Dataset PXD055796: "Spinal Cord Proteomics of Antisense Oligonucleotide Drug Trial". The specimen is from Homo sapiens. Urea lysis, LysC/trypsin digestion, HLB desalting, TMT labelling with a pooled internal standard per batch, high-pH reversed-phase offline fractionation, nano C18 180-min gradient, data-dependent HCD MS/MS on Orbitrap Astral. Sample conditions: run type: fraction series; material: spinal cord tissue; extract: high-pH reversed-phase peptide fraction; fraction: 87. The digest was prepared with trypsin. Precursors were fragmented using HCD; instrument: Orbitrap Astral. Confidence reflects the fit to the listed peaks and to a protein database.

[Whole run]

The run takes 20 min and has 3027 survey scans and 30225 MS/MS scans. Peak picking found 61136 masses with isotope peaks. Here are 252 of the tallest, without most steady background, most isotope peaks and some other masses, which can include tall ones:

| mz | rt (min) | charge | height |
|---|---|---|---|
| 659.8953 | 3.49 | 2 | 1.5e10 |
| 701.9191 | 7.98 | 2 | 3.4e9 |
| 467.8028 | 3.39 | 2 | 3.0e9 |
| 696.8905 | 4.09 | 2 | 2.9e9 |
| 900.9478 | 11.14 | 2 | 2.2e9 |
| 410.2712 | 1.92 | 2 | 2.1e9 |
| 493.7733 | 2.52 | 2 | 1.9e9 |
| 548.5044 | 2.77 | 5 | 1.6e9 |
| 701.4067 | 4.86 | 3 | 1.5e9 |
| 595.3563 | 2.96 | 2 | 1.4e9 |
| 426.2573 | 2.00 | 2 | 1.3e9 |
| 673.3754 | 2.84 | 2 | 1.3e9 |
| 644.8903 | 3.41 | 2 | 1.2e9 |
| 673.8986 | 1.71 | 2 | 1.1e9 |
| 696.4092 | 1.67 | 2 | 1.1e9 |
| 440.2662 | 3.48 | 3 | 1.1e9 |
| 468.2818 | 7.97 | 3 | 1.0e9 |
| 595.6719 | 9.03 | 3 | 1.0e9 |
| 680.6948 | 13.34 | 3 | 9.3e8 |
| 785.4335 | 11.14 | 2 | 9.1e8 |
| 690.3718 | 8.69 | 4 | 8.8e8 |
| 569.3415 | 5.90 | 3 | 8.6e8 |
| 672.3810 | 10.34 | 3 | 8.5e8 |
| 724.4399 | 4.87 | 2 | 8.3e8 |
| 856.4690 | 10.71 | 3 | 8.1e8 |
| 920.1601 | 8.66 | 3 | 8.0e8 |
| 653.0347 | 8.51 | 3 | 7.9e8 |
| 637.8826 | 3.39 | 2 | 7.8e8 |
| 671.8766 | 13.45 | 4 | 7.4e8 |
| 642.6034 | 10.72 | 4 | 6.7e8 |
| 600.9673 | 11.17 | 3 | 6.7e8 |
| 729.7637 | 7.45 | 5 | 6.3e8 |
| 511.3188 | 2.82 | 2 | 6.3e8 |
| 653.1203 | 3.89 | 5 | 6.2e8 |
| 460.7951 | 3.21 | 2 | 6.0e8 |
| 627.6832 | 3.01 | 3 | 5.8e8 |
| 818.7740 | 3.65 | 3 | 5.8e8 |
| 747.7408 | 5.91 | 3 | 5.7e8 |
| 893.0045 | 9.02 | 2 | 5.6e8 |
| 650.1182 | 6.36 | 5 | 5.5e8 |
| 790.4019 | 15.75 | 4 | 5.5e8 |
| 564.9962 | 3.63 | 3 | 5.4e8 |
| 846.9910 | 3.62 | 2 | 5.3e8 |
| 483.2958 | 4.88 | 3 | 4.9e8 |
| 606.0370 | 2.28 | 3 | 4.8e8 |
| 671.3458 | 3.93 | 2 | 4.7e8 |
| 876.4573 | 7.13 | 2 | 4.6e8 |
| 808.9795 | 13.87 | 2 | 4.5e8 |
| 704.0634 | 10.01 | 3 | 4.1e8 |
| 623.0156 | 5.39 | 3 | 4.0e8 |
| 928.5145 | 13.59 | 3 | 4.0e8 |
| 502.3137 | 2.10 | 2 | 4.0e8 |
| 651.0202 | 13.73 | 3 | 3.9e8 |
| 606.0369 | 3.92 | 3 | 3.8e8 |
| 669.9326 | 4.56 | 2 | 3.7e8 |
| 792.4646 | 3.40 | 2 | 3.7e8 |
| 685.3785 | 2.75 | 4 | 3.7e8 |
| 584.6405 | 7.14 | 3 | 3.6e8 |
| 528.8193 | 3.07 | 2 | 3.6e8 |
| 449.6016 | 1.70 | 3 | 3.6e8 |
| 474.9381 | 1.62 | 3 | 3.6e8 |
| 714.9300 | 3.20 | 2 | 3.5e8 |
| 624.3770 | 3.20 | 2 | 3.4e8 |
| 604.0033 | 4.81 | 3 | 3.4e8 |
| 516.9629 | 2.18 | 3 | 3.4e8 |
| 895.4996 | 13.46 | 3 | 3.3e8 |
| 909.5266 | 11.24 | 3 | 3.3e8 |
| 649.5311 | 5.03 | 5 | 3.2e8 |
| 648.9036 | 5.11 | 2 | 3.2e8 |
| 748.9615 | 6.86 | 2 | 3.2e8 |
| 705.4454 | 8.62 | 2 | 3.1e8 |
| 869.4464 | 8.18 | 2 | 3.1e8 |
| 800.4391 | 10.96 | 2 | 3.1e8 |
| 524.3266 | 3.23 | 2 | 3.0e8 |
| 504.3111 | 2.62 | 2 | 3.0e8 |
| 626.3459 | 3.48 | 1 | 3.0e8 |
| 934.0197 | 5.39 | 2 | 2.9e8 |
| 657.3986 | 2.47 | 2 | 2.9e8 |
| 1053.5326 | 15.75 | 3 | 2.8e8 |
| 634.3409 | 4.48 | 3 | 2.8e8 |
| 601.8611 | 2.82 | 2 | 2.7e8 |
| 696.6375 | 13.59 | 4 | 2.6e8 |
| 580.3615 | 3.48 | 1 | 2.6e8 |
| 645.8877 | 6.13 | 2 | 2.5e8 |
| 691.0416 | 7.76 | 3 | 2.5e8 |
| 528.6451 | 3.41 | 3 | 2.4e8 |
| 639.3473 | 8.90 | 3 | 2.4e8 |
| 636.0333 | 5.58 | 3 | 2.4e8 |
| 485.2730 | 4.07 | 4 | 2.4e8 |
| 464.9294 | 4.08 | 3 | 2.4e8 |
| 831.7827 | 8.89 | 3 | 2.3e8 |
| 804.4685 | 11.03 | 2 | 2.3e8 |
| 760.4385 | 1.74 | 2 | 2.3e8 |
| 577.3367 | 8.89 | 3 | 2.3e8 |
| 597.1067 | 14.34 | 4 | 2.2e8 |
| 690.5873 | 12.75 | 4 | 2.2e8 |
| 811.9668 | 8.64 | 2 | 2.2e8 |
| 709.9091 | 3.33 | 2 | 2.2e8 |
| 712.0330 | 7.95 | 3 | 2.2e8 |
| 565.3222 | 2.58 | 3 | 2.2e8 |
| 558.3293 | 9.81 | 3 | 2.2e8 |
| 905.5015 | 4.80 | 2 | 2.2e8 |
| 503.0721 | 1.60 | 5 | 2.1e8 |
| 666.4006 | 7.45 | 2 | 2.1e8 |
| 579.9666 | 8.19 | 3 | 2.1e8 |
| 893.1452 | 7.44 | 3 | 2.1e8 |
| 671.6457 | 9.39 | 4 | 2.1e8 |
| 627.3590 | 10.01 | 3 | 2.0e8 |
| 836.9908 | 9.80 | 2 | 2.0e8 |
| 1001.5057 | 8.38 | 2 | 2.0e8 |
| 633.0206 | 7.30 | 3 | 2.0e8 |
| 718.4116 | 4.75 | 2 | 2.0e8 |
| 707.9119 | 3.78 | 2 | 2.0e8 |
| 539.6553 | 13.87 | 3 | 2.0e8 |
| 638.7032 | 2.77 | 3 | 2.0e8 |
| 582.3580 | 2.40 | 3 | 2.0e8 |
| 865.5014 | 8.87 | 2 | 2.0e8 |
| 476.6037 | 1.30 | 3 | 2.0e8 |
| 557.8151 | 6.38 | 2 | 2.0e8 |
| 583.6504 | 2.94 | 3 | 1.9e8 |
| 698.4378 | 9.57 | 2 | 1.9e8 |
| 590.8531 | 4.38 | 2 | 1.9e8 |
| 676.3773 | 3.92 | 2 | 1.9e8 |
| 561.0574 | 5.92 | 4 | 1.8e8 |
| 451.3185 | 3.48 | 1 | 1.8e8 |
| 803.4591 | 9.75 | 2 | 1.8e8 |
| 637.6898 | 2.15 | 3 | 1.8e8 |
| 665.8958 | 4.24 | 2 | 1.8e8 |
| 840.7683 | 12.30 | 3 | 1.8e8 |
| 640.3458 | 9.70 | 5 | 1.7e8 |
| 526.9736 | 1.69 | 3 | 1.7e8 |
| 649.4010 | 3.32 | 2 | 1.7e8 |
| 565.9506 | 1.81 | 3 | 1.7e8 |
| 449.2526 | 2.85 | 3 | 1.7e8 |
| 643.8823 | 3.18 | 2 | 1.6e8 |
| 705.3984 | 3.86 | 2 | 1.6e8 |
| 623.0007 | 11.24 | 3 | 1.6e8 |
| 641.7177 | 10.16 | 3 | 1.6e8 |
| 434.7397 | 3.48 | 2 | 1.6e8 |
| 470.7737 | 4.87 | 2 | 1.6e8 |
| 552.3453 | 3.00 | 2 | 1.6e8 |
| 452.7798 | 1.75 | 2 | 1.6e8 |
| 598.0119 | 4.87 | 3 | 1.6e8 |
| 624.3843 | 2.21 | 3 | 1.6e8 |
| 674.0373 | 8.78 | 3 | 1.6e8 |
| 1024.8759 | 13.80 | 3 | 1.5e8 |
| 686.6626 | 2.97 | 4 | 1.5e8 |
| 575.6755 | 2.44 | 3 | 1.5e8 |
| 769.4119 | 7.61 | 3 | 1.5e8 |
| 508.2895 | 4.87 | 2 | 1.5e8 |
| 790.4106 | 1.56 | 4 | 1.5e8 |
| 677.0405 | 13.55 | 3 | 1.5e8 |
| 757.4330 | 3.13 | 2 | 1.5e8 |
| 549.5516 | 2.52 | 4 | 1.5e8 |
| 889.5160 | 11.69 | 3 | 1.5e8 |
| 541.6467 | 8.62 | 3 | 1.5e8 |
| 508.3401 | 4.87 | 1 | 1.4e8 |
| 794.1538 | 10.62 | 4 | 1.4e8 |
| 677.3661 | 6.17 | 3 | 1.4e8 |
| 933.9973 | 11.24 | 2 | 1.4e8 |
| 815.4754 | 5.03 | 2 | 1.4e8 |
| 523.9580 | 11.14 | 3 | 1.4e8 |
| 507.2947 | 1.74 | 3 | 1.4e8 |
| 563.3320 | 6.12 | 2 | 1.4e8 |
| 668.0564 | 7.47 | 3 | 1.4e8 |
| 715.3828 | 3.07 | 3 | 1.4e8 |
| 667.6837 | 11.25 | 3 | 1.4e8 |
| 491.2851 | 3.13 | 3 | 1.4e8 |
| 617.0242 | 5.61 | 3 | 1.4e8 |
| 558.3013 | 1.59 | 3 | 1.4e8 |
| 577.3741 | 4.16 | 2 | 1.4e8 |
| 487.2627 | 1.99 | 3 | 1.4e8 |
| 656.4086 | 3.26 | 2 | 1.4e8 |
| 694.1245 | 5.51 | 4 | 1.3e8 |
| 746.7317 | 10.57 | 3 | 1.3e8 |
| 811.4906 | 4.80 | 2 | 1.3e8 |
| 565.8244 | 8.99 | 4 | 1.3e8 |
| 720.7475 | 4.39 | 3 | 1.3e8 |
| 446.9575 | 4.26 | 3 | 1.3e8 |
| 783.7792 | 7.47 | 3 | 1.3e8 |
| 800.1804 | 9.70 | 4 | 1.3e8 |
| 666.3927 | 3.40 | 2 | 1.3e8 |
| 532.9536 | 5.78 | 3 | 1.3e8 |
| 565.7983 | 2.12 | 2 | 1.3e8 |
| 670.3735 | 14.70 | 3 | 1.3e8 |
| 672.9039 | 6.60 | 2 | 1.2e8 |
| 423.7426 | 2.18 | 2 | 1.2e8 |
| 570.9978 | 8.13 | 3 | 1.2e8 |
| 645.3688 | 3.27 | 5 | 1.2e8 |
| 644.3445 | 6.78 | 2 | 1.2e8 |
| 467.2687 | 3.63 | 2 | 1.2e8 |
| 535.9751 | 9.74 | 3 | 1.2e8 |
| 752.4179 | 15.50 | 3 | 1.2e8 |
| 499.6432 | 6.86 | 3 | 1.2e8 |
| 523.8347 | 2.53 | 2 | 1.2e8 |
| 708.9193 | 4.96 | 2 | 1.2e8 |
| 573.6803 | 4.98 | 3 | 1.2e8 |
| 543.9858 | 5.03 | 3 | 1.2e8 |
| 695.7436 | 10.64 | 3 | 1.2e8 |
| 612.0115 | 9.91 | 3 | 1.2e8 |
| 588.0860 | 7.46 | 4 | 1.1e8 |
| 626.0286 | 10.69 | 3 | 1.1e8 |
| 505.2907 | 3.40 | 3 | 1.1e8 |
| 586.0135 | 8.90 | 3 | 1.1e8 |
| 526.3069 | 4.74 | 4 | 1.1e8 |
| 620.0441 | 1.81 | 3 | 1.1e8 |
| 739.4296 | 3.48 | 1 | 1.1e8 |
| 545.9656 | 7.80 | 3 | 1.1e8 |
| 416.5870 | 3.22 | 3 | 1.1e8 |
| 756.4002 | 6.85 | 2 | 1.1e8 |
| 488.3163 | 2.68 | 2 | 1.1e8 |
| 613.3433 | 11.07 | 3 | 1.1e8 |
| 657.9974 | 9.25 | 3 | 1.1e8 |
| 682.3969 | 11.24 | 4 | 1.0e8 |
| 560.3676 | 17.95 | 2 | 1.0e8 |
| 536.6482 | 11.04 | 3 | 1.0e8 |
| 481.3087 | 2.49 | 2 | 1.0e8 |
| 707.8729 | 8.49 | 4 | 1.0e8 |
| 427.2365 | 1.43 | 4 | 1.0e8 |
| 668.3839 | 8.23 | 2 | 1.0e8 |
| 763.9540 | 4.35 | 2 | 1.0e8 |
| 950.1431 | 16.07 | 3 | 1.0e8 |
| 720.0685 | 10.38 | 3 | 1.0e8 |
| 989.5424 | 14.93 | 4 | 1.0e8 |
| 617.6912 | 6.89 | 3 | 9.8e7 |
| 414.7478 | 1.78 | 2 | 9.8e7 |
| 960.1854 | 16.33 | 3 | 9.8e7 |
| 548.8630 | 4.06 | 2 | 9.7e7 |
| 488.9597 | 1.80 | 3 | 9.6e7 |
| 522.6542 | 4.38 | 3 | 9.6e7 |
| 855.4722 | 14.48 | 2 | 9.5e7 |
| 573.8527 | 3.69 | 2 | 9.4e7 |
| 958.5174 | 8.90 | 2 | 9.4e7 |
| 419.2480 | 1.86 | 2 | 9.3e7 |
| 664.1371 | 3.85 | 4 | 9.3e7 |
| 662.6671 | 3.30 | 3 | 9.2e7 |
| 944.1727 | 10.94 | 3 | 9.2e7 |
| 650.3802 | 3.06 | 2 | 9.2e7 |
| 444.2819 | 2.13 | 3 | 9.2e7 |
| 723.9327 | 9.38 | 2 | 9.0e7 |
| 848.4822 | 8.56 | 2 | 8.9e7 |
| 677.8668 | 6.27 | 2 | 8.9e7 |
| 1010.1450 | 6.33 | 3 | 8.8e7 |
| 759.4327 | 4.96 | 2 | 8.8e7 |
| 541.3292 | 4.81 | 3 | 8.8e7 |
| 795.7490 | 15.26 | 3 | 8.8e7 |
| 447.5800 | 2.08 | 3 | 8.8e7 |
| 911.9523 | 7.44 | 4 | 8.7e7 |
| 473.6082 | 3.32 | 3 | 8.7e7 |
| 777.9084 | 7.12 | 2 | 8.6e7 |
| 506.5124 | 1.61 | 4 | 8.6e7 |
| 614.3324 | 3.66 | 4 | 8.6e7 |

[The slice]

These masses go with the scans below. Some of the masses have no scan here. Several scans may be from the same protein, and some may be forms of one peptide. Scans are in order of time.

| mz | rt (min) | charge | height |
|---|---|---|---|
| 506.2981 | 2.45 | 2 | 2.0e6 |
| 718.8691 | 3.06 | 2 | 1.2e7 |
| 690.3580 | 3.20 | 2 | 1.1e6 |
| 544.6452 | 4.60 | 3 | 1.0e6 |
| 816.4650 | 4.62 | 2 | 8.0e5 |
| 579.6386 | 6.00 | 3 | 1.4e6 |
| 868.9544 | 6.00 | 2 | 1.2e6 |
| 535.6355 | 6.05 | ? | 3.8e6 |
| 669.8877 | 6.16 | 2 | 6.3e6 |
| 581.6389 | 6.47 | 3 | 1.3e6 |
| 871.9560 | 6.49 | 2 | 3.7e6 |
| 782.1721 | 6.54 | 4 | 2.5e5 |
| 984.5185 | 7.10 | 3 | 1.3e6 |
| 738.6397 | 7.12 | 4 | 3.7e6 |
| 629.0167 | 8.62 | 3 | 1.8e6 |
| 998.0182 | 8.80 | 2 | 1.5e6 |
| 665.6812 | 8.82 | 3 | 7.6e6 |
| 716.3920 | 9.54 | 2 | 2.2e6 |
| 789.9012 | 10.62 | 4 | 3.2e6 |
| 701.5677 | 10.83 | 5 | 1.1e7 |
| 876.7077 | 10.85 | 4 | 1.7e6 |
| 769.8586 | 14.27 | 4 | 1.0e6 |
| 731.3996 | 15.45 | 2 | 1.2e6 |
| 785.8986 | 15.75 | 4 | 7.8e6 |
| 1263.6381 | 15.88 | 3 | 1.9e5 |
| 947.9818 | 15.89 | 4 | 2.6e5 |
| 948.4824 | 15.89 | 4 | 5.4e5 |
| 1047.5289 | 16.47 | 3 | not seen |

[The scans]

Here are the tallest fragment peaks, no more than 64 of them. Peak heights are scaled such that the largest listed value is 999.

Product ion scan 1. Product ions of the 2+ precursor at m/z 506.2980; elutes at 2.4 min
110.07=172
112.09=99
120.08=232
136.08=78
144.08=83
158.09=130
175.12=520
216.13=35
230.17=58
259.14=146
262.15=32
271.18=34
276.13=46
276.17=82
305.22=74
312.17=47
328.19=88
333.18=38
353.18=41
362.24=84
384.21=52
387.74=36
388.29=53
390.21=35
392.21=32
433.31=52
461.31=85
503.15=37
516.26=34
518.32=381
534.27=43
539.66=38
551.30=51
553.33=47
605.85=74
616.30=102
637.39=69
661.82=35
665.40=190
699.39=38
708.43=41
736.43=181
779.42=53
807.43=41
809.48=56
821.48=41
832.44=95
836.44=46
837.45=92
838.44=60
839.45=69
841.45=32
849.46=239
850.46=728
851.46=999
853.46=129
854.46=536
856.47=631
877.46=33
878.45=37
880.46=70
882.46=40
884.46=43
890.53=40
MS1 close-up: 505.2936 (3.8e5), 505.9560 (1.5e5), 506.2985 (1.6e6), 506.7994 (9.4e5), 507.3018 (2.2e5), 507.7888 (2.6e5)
Sequences that fit: {"[+304.2071]-GVGFATR": "almost certain"}
Source protein: Fatty acid-binding protein, heart (FABP3, P05413) (or a close relative)
Interpreted peaks:
m/z 175.12: y1+
m/z 518.32: b3+
m/z 120.08: imm F
m/z 665.40: b4+
m/z 736.43: b5+
m/z 259.14: y2-NH3+
m/z 158.09: y1-NH3+
m/z 112.09: imm R-NH3
m/z 461.31: b2+
m/z 362.24: b1+
m/z 276.17: y2+
m/z 305.22: cleaved tag
m/z 433.31: a2+
m/z 551.30: y5+
m/z 276.13: internal GFA
m/z 534.27: y5-NH3+
m/z 708.43: a5+

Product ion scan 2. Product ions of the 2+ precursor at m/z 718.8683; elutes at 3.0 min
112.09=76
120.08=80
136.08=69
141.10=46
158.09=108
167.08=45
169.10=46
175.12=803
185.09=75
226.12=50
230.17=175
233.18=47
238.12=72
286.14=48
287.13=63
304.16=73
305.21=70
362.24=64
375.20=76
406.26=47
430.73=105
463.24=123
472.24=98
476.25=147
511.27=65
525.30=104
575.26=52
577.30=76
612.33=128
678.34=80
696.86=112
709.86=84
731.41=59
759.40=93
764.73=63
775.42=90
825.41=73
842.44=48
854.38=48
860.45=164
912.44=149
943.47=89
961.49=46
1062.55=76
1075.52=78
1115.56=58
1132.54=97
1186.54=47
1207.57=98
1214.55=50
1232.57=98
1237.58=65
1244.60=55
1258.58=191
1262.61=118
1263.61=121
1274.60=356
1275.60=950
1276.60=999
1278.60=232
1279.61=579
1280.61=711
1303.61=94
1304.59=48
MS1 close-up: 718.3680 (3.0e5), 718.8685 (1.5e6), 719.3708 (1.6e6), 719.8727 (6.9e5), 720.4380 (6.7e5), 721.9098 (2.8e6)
Sequences that fit: {"[+304.2071]-GYSFTTTAER": "almost certain"}
Source protein: Actin, cytoplasmic 1 (ACTB, P60709) (or a close relative)
Interpreted peaks:
m/z 175.12: y1+
m/z 860.45: b5+
m/z 912.44: y8+
m/z 476.25: y4+
m/z 612.33: b3+
m/z 1263.61: b9+ isotope
m/z 1262.61: b9+
m/z 158.09: y1-NH3+
m/z 525.30: b2+
m/z 759.40: b4+
m/z 943.47: b6-H2O+
m/z 709.86: precursor-H2O++
m/z 678.34: y6+
m/z 120.08: imm F
m/z 1075.52: y9+
m/z 112.09: imm R-NH3
m/z 577.30: y5+
m/z 375.20: y3+
m/z 1062.55: b7+
m/z 304.16: y2+
m/z 825.41: y7+
m/z 305.21: cleaved tag
m/z 136.08: imm Y
m/z 362.24: b1+
m/z 287.13: y2-NH3+
m/z 1115.56: b8-H2O+
m/z 1244.60: b9-H2O+
m/z 842.44: b5-H2O+
m/z 961.49: b6+

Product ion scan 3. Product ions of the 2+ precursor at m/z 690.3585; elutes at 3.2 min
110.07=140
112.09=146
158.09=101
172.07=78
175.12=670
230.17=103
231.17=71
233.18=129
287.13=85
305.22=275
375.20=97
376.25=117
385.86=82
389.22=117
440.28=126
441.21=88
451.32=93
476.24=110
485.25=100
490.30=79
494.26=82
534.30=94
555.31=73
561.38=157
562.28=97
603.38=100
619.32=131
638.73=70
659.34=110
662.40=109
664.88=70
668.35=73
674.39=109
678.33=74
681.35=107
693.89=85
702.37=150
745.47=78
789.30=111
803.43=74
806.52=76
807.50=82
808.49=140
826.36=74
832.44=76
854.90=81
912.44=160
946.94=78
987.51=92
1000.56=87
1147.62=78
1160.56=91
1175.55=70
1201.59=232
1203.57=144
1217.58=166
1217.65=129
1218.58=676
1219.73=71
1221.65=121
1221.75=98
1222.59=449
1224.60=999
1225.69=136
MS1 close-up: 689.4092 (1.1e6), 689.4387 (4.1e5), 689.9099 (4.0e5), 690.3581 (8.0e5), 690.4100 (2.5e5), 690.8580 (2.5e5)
Compared with scan 2, this peptide measures about 57.02 Da lighter. Recurring here: scan 2's y1+, y3+, y4+ and y8+. Moved by the same mass: scan 2's b3+ to 555.31 (b2+ here), b4+ to 702.37 (b3+ here), b5+ to 803.43 (b4+ here).
Sequences that fit: {"[+304.2071]-YSFTTTAER": "almost certain"}
Source protein: Actin, cytoplasmic 1 (ACTB, P60709) (or a close relative)
Interpreted peaks:
m/z 175.12: y1+
m/z 912.44: y8+
m/z 702.37: b3+
m/z 112.09: imm R-NH3
m/z 440.28: a1+
m/z 476.24: y4+
m/z 674.39: a3+
m/z 681.35: precursor-H2O++
m/z 158.09: y1-NH3+
m/z 375.20: y3+
m/z 987.51: b6-H2O+
m/z 287.13: y2-NH3+
m/z 803.43: b4+
m/z 555.31: b2+

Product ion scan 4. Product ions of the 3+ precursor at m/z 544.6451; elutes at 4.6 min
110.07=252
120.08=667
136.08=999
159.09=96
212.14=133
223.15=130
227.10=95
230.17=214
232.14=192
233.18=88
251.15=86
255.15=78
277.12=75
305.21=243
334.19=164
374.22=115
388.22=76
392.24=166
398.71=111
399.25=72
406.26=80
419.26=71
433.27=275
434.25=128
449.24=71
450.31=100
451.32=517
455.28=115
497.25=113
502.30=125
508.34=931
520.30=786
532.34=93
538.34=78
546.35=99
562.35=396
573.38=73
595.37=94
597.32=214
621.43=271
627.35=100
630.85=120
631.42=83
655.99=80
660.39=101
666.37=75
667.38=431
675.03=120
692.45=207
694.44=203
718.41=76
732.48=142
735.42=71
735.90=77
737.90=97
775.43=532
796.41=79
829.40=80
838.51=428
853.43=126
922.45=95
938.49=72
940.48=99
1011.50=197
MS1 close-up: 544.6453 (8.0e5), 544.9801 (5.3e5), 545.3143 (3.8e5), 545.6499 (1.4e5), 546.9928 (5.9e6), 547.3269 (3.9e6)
Sequences that fit: {"[+304.2071]-SQFEGSALGK[+304.2071]": "almost certain"}
Source protein: Apolipoprotein A-I (APOA1, P02647)
Interpreted peaks:
m/z 508.34: y2+
m/z 520.30: b2+
m/z 120.08: imm F
m/z 451.32: y1+
m/z 667.38: b3+
m/z 621.43: y3+
m/z 305.21: cleaved tag
m/z 692.45: y4+
m/z 1011.50: b7+
m/z 392.24: b1+
m/z 853.43: b5+
m/z 502.30: b2-H2O+
m/z 922.45: b6-H2O+
m/z 796.41: b4+

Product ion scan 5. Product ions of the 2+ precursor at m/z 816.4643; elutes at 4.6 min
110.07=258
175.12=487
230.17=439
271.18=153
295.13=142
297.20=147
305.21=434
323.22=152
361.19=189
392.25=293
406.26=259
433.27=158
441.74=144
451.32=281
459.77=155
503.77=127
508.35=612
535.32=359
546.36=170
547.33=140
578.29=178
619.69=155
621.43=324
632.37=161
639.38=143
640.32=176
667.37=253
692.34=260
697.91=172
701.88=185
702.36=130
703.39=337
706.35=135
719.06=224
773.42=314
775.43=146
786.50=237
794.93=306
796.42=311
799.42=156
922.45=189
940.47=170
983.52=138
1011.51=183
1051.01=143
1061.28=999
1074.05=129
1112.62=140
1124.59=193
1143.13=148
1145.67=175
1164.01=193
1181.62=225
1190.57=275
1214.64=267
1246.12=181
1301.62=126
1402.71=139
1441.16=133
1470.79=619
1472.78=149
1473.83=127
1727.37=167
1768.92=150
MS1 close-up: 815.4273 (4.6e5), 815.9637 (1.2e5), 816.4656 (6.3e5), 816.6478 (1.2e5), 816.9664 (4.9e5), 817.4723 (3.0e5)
Same neutral mass as scan 4, in a different charge state and at about the same time. Recurring here: that scan's b1+, b3+, b4+, b7+, y1+, y2+ and y3+.
Sequences that fit: {"[+304.2071]-SQFEGSALGK[+304.2071]": "almost certain"}
Source protein: Apolipoprotein A-I (APOA1, P02647)
Interpreted peaks:
m/z 508.35: y2+
m/z 305.21: cleaved tag
m/z 621.43: y3+
m/z 796.42: b4+
m/z 392.25: b1+
m/z 451.32: y1+
m/z 667.37: b3+
m/z 1181.62: b9+
m/z 1124.59: b8+
m/z 922.45: b6-H2O+
m/z 1011.51: b7+
m/z 940.47: b6+
m/z 639.38: a3+
m/z 1112.62: y8+

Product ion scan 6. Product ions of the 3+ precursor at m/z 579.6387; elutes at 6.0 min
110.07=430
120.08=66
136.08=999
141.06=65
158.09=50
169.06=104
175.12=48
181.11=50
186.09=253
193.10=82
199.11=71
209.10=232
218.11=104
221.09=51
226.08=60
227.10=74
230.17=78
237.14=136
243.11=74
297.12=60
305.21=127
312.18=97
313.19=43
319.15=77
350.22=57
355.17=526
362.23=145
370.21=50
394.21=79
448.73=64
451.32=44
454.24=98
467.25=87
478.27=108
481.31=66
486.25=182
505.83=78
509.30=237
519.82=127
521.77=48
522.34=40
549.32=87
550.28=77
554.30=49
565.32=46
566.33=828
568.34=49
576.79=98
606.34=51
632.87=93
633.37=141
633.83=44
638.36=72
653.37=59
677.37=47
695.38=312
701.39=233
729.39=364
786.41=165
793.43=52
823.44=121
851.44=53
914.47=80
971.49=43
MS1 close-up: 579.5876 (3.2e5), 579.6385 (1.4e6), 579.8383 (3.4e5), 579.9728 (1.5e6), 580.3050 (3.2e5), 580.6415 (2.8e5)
Sequences that fit: {"[+304.2071]-GFGYGQGAGALVHAQ": "almost certain"}
Source protein: Cysteine and glycine-rich protein 2 (CSRP2, Q16527)
Interpreted peaks:
m/z 136.08: imm Y
m/z 566.33: b3+
m/z 355.17: y3+
m/z 110.07: imm H
m/z 729.39: b4+
m/z 695.38: y7+
m/z 186.09: internal GQ
m/z 509.30: b2+
m/z 701.39: a4+
m/z 209.10: internal HA
m/z 786.41: b5+
m/z 362.23: b1+
m/z 237.14: internal VH
m/z 305.21: cleaved tag
m/z 823.44: y9+
m/z 218.11: y2+
m/z 454.24: y4+
m/z 193.10: internal GY-CO
m/z 914.47: b6+
m/z 243.11: internal GQG
m/z 638.36: y6+
m/z 481.31: a2+
m/z 120.08: imm F
m/z 350.22: internal LVH
m/z 221.09: internal GY
m/z 158.09: internal GQ-CO
m/z 181.11: internal HA-CO
m/z 971.49: b7+
m/z 313.19: internal AGAL

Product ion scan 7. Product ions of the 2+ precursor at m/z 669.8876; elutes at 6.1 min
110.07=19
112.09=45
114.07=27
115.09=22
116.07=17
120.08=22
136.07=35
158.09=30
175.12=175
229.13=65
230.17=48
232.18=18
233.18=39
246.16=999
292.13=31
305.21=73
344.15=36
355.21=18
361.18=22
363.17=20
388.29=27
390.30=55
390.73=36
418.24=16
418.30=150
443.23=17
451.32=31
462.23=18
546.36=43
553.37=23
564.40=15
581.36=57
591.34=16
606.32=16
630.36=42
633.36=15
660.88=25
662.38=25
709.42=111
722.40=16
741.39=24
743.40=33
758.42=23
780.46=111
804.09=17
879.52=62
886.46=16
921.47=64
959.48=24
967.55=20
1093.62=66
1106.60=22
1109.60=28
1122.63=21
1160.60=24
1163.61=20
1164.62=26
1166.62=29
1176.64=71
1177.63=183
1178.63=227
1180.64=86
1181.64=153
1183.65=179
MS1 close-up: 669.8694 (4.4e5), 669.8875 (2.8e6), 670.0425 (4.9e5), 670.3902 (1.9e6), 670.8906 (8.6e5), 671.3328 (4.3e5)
Sequences that fit: {"[+304.2071]-LYQAVVDAR": "almost certain"}
Source protein: DmX-like protein 2 (DMXL2, Q8TDJ6)
Interpreted peaks:
m/z 246.16: y2+
m/z 175.12: y1+
m/z 418.30: b1+
m/z 780.46: b4+
m/z 709.42: b3+
m/z 305.21: cleaved tag
m/z 1093.62: b7+
m/z 229.13: y2-NH3+
m/z 921.47: y8+
m/z 879.52: b5+
m/z 581.36: b2+
m/z 390.30: a1+
m/z 112.09: imm R-NH3
m/z 630.36: y6+
m/z 344.15: y3-NH3+
m/z 136.07: imm Y
m/z 292.13: internal YQ
m/z 158.09: y1-NH3+
m/z 660.88: precursor-H2O++
m/z 741.39: y7-NH3+
m/z 553.37: a2+
m/z 758.42: y7+
m/z 361.18: y3+
m/z 363.17: internal YQA
m/z 462.23: internal YQAV
m/z 443.23: y4-NH3+

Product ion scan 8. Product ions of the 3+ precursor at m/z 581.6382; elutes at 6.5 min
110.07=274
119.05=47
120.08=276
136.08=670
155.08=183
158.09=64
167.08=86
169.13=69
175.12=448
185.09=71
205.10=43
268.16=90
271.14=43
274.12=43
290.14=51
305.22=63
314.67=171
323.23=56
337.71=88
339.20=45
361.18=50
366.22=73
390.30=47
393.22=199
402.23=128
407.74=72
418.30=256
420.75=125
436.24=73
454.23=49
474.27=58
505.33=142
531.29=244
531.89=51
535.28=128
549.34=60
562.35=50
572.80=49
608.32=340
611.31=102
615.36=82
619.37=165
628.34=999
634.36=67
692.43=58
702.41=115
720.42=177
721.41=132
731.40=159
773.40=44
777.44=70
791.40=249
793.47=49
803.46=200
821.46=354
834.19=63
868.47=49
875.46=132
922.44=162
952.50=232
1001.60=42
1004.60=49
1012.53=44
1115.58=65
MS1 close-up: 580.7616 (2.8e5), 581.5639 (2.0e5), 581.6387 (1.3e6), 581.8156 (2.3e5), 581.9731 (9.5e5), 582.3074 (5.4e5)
Sequences that fit: {"[+304.2071]-LSGGTTMYPGIADR": "almost certain"}
Source protein: Actin, cytoplasmic 1 (ACTB, P60709) (or a close relative)
Interpreted peaks:
m/z 628.34: y6+
m/z 136.08: imm Y
m/z 175.12: y1+
m/z 821.46: b6+
m/z 418.30: b1+
m/z 791.40: y7+
m/z 531.29: y5+
m/z 952.50: b7+
m/z 803.46: b6-H2O+
m/z 155.08: internal PG
m/z 720.42: b5+
m/z 314.67: y6++
m/z 619.37: b4+
m/z 922.44: y8+
m/z 505.33: b2+
m/z 702.41: b5-H2O+
m/z 611.31: y6-NH3+
m/z 268.16: internal PGI
m/z 1115.58: b8+
m/z 158.09: y1-NH3+
m/z 692.43: a5+
m/z 474.27: y4+
m/z 290.14: y2+
m/z 562.35: b3+
m/z 361.18: y3+
m/z 793.47: a6+
m/z 454.23: internal PGIAD
m/z 390.30: a1+
m/z 339.20: internal PGIA
m/z 773.40: y7-H2O+

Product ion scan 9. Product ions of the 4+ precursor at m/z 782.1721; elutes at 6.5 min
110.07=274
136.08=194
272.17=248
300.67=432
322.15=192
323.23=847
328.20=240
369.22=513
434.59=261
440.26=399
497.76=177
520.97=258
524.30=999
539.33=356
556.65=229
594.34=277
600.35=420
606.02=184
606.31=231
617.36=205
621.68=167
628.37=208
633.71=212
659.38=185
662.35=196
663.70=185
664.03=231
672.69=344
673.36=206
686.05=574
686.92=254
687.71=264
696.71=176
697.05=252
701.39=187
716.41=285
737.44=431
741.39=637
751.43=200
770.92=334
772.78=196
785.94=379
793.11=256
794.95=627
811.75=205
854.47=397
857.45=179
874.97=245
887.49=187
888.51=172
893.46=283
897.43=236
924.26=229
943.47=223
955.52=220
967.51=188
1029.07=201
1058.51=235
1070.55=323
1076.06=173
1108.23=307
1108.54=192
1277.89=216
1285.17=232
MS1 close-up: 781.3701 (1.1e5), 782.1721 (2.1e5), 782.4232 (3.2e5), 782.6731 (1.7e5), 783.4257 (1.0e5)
Sequences that fit: {"[+304.2071]-NQDLLRVFLSYC[+57.0215]SLHGAQGGGLASVR with an M+3 precursor": "less likely"}
Source protein: DmX-like protein 2 (DMXL2, Q8TDJ6), if the peptide is right
Interpreted peaks:
m/z 737.44: b10-NH3++
m/z 716.41: y8+
m/z 110.07: imm H
m/z 662.35: b3+
m/z 136.08: imm Y
m/z 659.38: y7+
m/z 1076.06: b15++
m/z 888.51: b5+

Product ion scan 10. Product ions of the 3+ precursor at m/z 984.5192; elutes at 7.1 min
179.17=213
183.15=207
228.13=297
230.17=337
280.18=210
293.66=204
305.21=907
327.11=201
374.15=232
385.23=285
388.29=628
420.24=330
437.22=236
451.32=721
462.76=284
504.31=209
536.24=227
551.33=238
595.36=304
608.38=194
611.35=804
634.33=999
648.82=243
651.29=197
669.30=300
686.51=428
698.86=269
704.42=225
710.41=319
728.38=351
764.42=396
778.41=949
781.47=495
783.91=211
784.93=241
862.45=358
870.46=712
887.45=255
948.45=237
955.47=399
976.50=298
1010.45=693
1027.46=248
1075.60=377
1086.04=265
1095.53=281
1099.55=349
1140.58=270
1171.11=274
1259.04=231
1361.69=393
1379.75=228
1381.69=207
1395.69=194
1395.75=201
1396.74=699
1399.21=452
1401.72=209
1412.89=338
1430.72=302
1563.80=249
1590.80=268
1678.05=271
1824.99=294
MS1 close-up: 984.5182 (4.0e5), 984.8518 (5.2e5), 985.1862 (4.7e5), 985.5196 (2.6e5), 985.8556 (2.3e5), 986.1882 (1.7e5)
Sequences that fit: {"[+304.2071]-DVDEC[+57.0215]SLK[+304.2071]PSIC[+57.0215]GTAVC[+57.0215]K[+304.2071]": "almost certain"}
Source protein: Vitamin K-dependent protein S (PROS1, P07225)
Interpreted peaks:
m/z 634.33: b3+
m/z 778.41: b8++
m/z 305.21: cleaved tag
m/z 611.35: y2+
m/z 451.32: y1+
m/z 870.46: b10++
m/z 1396.74: y10+
m/z 1010.45: b6+
m/z 781.47: y4+
m/z 764.42: y4-NH3+
m/z 1099.55: y7+
m/z 420.24: b1+
m/z 710.41: y3+
m/z 1171.11: b16++
m/z 698.86: y10++
m/z 1086.04: b14++

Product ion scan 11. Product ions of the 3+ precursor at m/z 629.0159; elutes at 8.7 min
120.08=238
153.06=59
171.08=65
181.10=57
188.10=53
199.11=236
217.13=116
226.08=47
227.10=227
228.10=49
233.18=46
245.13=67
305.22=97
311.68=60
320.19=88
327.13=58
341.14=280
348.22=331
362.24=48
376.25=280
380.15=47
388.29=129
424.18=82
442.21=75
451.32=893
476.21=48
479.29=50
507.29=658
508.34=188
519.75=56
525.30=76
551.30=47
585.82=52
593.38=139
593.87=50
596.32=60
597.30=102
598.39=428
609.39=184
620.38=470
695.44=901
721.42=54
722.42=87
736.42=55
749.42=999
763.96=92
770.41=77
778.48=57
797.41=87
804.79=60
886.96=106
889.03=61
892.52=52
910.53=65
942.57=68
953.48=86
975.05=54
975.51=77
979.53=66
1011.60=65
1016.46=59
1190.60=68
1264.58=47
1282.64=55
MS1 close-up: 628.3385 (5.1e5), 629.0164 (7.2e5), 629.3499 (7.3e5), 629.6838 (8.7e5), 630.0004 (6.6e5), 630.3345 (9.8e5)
Sequences that fit: {"[+304.2071]-AMLEPENTPFK[+304.2071]": "almost certain"}
Source protein: DmX-like protein 2 (DMXL2, Q8TDJ6)
Interpreted peaks:
m/z 749.42: b4+
m/z 695.44: y3+
m/z 451.32: y1+
m/z 507.29: b2+
m/z 620.38: b3+
m/z 598.39: y2+
m/z 348.22: y3++
m/z 341.14: internal PEN
m/z 376.25: b1+
m/z 120.08: imm F
m/z 199.11: internal TP
m/z 227.10: internal EP
m/z 975.51: b6+
m/z 1190.60: b8+
m/z 245.13: internal ML
m/z 910.53: y5+
m/z 181.10: internal TP-H2O
m/z 778.48: y4-H2O+
m/z 721.42: a4+
m/z 892.52: y5-H2O+
m/z 479.29: a2+

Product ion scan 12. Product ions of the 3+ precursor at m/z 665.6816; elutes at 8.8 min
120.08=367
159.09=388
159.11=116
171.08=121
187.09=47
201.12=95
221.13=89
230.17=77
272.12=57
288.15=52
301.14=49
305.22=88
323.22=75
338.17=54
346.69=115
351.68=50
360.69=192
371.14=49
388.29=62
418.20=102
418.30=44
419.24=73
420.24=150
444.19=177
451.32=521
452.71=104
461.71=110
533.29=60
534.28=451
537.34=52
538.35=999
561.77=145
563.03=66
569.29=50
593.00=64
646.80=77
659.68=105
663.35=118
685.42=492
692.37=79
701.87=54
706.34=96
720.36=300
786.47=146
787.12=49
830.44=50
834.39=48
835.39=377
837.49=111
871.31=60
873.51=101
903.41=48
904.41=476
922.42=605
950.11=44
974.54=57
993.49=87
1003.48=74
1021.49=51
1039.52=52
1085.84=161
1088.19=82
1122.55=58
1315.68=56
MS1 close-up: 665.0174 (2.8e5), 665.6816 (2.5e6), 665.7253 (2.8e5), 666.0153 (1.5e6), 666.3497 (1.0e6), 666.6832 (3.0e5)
Sequences that fit: {"[+304.2071]-DNWDSVTSTFSK[+304.2071]": "almost certain"}
Source protein: Apolipoprotein A-I (APOA1, P02647)
Interpreted peaks:
m/z 538.35: y2+
m/z 922.42: b5+
m/z 451.32: y1+
m/z 685.42: y3+
m/z 904.41: b5-H2O+
m/z 534.28: b2+
m/z 159.09: imm W
m/z 835.39: b4+
m/z 120.08: imm F
m/z 720.36: b3+
m/z 420.24: b1+
m/z 786.47: y4+
m/z 659.68: precursor-H2O+++
m/z 873.51: y5+
m/z 201.12: internal VT
m/z 305.22: cleaved tag
m/z 993.49: a6+
m/z 692.37: a3+
m/z 1003.48: b6-H2O+
m/z 1122.55: b7+
m/z 974.54: y6+
m/z 288.15: internal SVT
m/z 1021.49: b6+

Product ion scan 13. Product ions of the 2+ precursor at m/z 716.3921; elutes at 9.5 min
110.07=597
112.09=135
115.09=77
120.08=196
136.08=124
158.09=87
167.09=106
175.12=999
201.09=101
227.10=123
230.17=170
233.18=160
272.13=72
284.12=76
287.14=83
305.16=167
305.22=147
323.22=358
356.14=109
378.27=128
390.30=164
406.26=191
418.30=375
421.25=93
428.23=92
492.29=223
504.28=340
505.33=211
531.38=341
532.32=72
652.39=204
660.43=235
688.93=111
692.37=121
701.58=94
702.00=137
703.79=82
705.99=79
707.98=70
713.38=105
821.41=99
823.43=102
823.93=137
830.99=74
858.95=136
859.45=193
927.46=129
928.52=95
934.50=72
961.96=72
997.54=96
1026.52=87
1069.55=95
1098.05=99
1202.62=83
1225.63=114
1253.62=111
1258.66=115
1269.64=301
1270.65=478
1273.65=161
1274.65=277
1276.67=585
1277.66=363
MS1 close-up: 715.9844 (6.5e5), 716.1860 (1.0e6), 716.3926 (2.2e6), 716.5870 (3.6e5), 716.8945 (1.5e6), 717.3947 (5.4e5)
Sequences that fit: {"[+304.2071]-TVFFESLER": "almost certain"}
Source protein: Ubiquitin-like modifier-activating enzyme 6 (UBA6, A0AVT1)
Interpreted peaks:
m/z 175.12: y1+
m/z 504.28: y4+
m/z 505.33: b2+
m/z 652.39: b3+
m/z 120.08: imm F
m/z 406.26: b1+
m/z 305.22: cleaved tag
m/z 112.09: imm R-NH3
m/z 927.46: y7+
m/z 378.27: a1+
m/z 997.54: b6-H2O+
m/z 928.52: b5+
m/z 158.09: y1-NH3+
m/z 1026.52: y8+
m/z 287.14: y2-NH3+

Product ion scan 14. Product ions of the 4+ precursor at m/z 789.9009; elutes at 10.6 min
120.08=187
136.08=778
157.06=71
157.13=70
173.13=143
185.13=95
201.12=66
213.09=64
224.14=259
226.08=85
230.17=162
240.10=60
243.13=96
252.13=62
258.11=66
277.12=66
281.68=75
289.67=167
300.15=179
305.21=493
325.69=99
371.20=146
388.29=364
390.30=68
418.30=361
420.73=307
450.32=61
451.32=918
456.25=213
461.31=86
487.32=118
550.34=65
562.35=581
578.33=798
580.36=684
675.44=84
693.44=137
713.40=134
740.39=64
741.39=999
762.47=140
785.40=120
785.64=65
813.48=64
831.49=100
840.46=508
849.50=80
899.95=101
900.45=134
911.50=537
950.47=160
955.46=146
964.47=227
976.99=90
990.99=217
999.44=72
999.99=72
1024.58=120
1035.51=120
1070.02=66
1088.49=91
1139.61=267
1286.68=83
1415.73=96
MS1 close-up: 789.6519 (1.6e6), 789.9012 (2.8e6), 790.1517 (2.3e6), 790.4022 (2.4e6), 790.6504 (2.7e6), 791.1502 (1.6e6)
Sequences that fit: unidentified

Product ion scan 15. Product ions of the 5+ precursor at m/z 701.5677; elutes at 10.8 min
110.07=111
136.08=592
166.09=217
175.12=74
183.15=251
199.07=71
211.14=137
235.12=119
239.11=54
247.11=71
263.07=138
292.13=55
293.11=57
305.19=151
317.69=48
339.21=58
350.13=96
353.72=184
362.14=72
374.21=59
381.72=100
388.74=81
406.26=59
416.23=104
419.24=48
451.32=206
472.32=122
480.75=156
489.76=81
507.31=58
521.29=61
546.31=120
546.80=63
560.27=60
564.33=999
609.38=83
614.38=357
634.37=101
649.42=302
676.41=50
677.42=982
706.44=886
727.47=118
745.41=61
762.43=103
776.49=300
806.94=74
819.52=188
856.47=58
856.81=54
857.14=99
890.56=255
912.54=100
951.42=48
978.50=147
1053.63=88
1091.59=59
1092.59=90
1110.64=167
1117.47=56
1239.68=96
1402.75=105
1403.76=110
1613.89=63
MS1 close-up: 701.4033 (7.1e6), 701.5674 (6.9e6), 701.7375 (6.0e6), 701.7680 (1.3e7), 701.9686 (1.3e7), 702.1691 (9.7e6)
Sequences that fit: {"[+304.2071]-TTGIVM[+15.9949]DSGDGVTHTVPIYEGYALPHAILR": "almost certain"}
Source protein: Actin, cytoplasmic 1 (ACTB, P60709) (or a close relative)
Interpreted peaks:
m/z 564.33: b3+
m/z 677.42: b4+
m/z 706.44: y6+
m/z 136.08: imm Y
m/z 649.42: a4+
m/z 776.49: b5+
m/z 890.56: y8+
m/z 183.15: internal PI-CO
m/z 819.52: y7+
m/z 353.72: y6++
m/z 1110.64: y10+
m/z 305.19: y5++
m/z 263.07: internal M[+15.9949]D
m/z 211.14: internal PI
m/z 472.32: y4+
m/z 235.12: internal PH
m/z 110.07: imm H
m/z 1403.76: y12+ isotope
m/z 1402.75: y12+
m/z 1239.68: y11+
m/z 350.13: internal YEG
m/z 1053.63: y9+
m/z 609.38: y5+
m/z 806.94: y14++
m/z 175.12: y1+
m/z 362.14: internal VM[+15.9949]D
m/z 247.11: internal VM[+15.9949]
m/z 560.27: internal PIYEG
m/z 406.26: b1+
m/z 374.21: internal PIY
m/z 507.31: b2+
m/z 293.11: internal YE
m/z 292.13: internal GYA
m/z 239.11: internal TH

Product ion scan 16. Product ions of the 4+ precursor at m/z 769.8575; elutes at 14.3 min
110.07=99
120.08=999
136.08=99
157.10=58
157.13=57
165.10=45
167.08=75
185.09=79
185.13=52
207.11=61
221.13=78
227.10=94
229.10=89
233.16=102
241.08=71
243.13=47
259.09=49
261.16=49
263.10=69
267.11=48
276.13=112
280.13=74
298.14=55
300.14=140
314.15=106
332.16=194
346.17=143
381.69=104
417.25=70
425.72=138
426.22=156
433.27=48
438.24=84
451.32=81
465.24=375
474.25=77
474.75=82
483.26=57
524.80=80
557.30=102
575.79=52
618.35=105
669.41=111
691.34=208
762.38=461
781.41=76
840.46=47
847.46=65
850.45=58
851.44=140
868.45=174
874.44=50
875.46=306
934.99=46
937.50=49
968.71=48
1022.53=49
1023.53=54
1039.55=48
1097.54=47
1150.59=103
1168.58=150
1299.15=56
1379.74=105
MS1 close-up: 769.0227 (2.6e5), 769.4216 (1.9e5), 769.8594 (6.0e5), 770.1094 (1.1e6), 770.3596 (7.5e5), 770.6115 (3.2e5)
Sequences that fit: {"[+304.2071]-C[+57.0215]PEALFQPSFLGMESC[+57.0215]GIHETTFN": "highly likely"}
Source protein: Actin, cytoplasmic 1 (ACTB, P60709) (or a close relative)
Interpreted peaks:
m/z 120.08: imm F
m/z 762.38: b4+
m/z 465.24: b1+
m/z 875.46: b5+
m/z 691.34: b3+
m/z 332.16: internal PSF
m/z 314.15: internal PSF-H2O
m/z 1150.59: b7+
m/z 110.07: imm H
m/z 280.13: y2+
m/z 263.10: y2-NH3+
m/z 847.46: a5+
m/z 298.14: internal PEA
m/z 1023.53: b6+ isotope
m/z 1022.53: b6+

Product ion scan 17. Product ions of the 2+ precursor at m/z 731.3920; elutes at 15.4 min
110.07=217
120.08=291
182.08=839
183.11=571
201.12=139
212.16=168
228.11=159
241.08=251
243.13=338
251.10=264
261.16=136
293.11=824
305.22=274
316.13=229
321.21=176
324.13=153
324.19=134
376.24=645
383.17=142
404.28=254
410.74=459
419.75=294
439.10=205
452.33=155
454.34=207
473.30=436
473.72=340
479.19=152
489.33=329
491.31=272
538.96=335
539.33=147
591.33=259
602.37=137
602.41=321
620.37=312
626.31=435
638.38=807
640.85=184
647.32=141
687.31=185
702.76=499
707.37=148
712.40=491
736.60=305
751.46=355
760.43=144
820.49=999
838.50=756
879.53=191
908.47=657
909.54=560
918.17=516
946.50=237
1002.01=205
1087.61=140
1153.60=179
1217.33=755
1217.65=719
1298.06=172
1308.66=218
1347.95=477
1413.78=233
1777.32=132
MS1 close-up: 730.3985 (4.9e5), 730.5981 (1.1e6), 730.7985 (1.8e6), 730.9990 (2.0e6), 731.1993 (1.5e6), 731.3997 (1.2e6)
Sequences that fit: {"[+304.2071]-VSFLSALEEY": "almost certain"}
Source protein: Apolipoprotein A-I (APOA1, P02647)
Interpreted peaks:
m/z 820.49: b5-H2O+
m/z 182.08: y1+
m/z 293.11: y2-H2O+
m/z 638.38: b3+
m/z 838.50: b5+
m/z 909.54: b6+
m/z 473.30: b2-H2O+
m/z 751.46: b4+
m/z 620.37: b3-H2O+
m/z 120.08: imm F
m/z 491.31: b2+
m/z 404.28: b1+

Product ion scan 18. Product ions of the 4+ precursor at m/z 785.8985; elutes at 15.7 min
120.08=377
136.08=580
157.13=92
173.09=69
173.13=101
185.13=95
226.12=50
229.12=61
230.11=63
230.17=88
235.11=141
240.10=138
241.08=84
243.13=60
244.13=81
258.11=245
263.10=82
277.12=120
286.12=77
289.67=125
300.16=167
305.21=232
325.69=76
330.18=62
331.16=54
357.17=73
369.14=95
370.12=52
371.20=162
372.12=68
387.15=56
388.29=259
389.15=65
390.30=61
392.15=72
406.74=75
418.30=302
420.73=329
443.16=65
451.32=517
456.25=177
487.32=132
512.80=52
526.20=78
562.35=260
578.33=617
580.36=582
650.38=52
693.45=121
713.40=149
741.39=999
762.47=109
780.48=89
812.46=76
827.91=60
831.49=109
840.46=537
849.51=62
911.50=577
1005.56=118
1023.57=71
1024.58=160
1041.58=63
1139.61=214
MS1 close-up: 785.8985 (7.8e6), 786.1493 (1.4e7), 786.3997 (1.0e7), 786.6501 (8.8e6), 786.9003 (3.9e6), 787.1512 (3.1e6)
Sequences that fit: unassigned

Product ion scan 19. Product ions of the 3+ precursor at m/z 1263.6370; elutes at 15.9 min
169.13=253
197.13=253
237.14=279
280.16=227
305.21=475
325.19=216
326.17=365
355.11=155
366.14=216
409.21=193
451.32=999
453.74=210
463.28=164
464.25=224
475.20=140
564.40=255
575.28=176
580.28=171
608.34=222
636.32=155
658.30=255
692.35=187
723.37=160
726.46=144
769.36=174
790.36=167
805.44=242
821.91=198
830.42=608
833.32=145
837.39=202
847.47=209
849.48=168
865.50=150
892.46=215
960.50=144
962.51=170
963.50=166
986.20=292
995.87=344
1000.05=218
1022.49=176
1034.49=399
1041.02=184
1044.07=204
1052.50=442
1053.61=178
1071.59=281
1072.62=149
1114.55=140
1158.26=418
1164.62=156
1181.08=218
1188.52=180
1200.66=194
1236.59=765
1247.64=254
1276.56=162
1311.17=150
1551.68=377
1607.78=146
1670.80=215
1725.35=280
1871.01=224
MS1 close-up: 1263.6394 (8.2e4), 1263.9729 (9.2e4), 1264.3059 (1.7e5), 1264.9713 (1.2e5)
Sequences that fit: {"[+304.2071]-SADNLSC[+57.0215]PSPLNVMEPVTELMQEQSYLK[+304.2071]": "highly likely"}
Source protein: Protein ITPRID2 (ITPRID2, P28290)
Interpreted peaks:
m/z 451.32: y1+
m/z 1236.59: b9+
m/z 305.21: cleaved tag
m/z 1052.50: b7+
m/z 1034.49: b7-H2O+
m/z 326.17: internal EPV
m/z 1071.59: y6+
m/z 564.40: y2+
m/z 805.44: b5+
m/z 608.34: internal PSPLNV
m/z 325.19: internal PLN
m/z 892.46: b6+
m/z 692.35: b4+
m/z 463.28: b2+
m/z 475.20: internal NLSC[+57.0215]

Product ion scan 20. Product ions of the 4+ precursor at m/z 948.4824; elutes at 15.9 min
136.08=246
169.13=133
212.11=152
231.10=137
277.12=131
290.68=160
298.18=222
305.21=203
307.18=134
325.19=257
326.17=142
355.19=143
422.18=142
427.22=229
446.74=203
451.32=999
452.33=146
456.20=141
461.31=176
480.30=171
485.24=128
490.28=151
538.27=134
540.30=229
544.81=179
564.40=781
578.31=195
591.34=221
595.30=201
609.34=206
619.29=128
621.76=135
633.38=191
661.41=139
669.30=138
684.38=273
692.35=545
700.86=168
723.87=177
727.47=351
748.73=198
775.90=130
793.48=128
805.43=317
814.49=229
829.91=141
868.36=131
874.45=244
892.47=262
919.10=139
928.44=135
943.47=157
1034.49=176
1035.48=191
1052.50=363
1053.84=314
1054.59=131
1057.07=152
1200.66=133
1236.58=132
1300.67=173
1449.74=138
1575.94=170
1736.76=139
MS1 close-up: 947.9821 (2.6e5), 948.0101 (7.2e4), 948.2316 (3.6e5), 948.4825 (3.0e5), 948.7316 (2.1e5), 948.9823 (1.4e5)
Sequences that fit: {"[+304.2071]-SADNLSC[+57.0215]PSPLNVMEPVTELMQEQSYLK[+304.2071] with an M+2 precursor": "highly likely"}
Source protein: Protein ITPRID2 (ITPRID2, P28290)
Interpreted peaks:
m/z 451.32: y1+
m/z 564.40: y2+
m/z 692.35: b4+
m/z 1052.50: b7+
m/z 727.47: y3+
m/z 805.43: b5+
m/z 892.47: b6+
m/z 136.08: imm Y
m/z 874.45: b6-H2O+
m/z 540.30: internal PVTEL
m/z 814.49: y4+
m/z 427.22: internal EPVT
m/z 298.18: internal SPL
m/z 305.21: cleaved tag
m/z 578.31: b3+
m/z 1035.48: b7-NH3+
m/z 1034.49: b7-H2O+
m/z 943.47: precursor-H2O++++
m/z 326.17: internal EPV
m/z 231.10: internal TE
m/z 1236.58: b9+

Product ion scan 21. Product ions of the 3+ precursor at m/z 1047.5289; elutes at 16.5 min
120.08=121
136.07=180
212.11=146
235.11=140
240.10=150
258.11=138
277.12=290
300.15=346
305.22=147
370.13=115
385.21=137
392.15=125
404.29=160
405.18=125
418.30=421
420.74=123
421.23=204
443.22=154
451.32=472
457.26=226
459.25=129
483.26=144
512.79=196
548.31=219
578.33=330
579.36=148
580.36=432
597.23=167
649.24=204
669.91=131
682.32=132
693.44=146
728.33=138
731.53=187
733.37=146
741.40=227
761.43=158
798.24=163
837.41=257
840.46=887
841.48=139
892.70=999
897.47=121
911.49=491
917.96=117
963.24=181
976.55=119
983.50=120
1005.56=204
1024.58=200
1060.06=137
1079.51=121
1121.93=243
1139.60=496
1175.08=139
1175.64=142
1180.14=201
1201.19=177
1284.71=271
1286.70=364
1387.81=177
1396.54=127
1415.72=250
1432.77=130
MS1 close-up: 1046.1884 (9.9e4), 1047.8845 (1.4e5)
Sequences that fit: {"[+304.2071]-LC[+57.0215]YVALDFEQE[-18.0106]MATAASSSSLEK[+304.2071]": "less likely", "[+304.2071]-LC[+57.0215]YVALDFEQEMAT[-18.0106]AASSSSLEK[+304.2071]": "less likely", "[+304.2071]-LC[+57.0215]YVALDFEQEMATAAS[-18.0106]SSSLEK[+304.2071]": "less likely", "[+304.2071]-LC[+57.0215]YVALDFEQEMATAASS[-18.0106]SSLEK[+304.2071]": "less likely"}
Source protein: Actin, cytoplasmic 1 (ACTB, P60709) (or a close relative), if the peptide is right
Interpreted peaks for the first candidate:
m/z 840.46: b4+
m/z 1139.60: b7+
m/z 911.49: b5+
m/z 451.32: y1+
m/z 580.36: y2+
m/z 418.30: b1+
m/z 1286.70: b8+
m/z 300.15: internal ALD
m/z 578.33: b2+
m/z 1284.71: y10+
m/z 1415.72: b9+
m/z 741.40: b3+
m/z 1024.58: b6+
m/z 136.07: imm Y
m/z 305.22: cleaved tag
m/z 693.44: y3+
m/z 405.18: internal FEQ
m/z 392.15: internal DFE
m/z 120.08: imm F

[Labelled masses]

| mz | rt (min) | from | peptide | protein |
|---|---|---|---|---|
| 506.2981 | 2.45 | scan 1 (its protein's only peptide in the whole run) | [+304.2071]-GVGFATR | FABP3 (or a close relative) (rests on one peptide) |
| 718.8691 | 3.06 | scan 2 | [+304.2071]-GYSFTTTAER | ACTB (or a close relative) |
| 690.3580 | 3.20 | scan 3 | [+304.2071]-YSFTTTAER | ACTB (or a close relative) |
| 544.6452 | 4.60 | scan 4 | [+304.2071]-SQFEGSALGK[+304.2071] | APOA1 |
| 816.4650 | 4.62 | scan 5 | [+304.2071]-SQFEGSALGK[+304.2071] | APOA1 |
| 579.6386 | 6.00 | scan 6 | [+304.2071]-GFGYGQGAGALVHAQ | CSRP2 |
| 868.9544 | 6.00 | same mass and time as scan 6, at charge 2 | [+304.2071]-GFGYGQGAGALVHAQ | CSRP2 |
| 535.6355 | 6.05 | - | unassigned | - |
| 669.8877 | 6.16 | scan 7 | [+304.2071]-LYQAVVDAR | DMXL2 |
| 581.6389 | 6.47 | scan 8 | [+304.2071]-LSGGTTMYPGIADR | ACTB (or a close relative) |
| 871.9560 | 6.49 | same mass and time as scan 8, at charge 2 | [+304.2071]-LSGGTTMYPGIADR | ACTB (or a close relative) |
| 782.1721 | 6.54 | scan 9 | [+304.2071]-NQDLLRVFLSYC[+57.0215]SLHGAQGGGLASVR with an M+3 precursor (only a guess) | DMXL2, if the peptide is right |
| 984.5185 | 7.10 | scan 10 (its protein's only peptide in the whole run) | [+304.2071]-DVDEC[+57.0215]SLK[+304.2071]PSIC[+57.0215]GTAVC[+57.0215]K[+304.2071] | PROS1 (rests on one peptide) |
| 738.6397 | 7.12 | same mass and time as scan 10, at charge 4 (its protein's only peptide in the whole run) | [+304.2071]-DVDEC[+57.0215]SLK[+304.2071]PSIC[+57.0215]GTAVC[+57.0215]K[+304.2071] | PROS1 (rests on one peptide) |
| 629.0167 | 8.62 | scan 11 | [+304.2071]-AMLEPENTPFK[+304.2071] | DMXL2 |
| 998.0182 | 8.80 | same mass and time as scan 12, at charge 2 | [+304.2071]-DNWDSVTSTFSK[+304.2071] | APOA1 |
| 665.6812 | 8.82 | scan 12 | [+304.2071]-DNWDSVTSTFSK[+304.2071] | APOA1 |
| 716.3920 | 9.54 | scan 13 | [+304.2071]-TVFFESLER | UBA6 |
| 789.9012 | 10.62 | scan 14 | unassigned | - |
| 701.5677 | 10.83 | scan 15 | [+304.2071]-TTGIVM[+15.9949]DSGDGVTHTVPIYEGYALPHAILR | ACTB (or a close relative) |
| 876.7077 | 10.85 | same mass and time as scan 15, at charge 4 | [+304.2071]-TTGIVM[+15.9949]DSGDGVTHTVPIYEGYALPHAILR | ACTB (or a close relative) |
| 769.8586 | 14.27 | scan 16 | [+304.2071]-C[+57.0215]PEALFQPSFLGMESC[+57.0215]GIHETTFN | ACTB (or a close relative) |
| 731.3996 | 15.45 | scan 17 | [+304.2071]-VSFLSALEEY | APOA1 |
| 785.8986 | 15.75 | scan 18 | unassigned | - |
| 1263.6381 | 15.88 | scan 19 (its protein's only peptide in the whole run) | [+304.2071]-SADNLSC[+57.0215]PSPLNVMEPVTELMQEQSYLK[+304.2071] | ITPRID2 (rests on one peptide) |
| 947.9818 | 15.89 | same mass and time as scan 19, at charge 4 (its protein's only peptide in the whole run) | [+304.2071]-SADNLSC[+57.0215]PSPLNVMEPVTELMQEQSYLK[+304.2071] | ITPRID2 (rests on one peptide) |
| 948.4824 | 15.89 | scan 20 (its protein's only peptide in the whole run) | [+304.2071]-SADNLSC[+57.0215]PSPLNVMEPVTELMQEQSYLK[+304.2071] with an M+2 precursor | ITPRID2 (rests on one peptide) |
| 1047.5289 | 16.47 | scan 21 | [+304.2071]-LC[+57.0215]YVALDFEQE[-18.0106]MATAASSSSLEK[+304.2071] (only a guess) | ACTB (or a close relative), if the peptide is right |

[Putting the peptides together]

- Scans 2, 3, 8, 15 and 16: 5 peptides of Actin, cytoplasmic 1 (ACTB, P60709). These scans cover residues 148-177, 197-206, 257-280 and 299-312 of its 375 residues. Each could also come from a close relative. Scan 21 may belong here too.
- Scans 4, 5, 12 and 17: 3 peptides of Apolipoprotein A-I (APOA1, P02647). These scans cover residues 55-64, 72-83 and 251-260 of its 267 residues.
- Scans 7 and 11: 2 peptides of DmX-like protein 2 (DMXL2, Q8TDJ6). These scans cover residues 792-800 and 2592-2602 of its 3036 residues. Scan 9 may belong here too.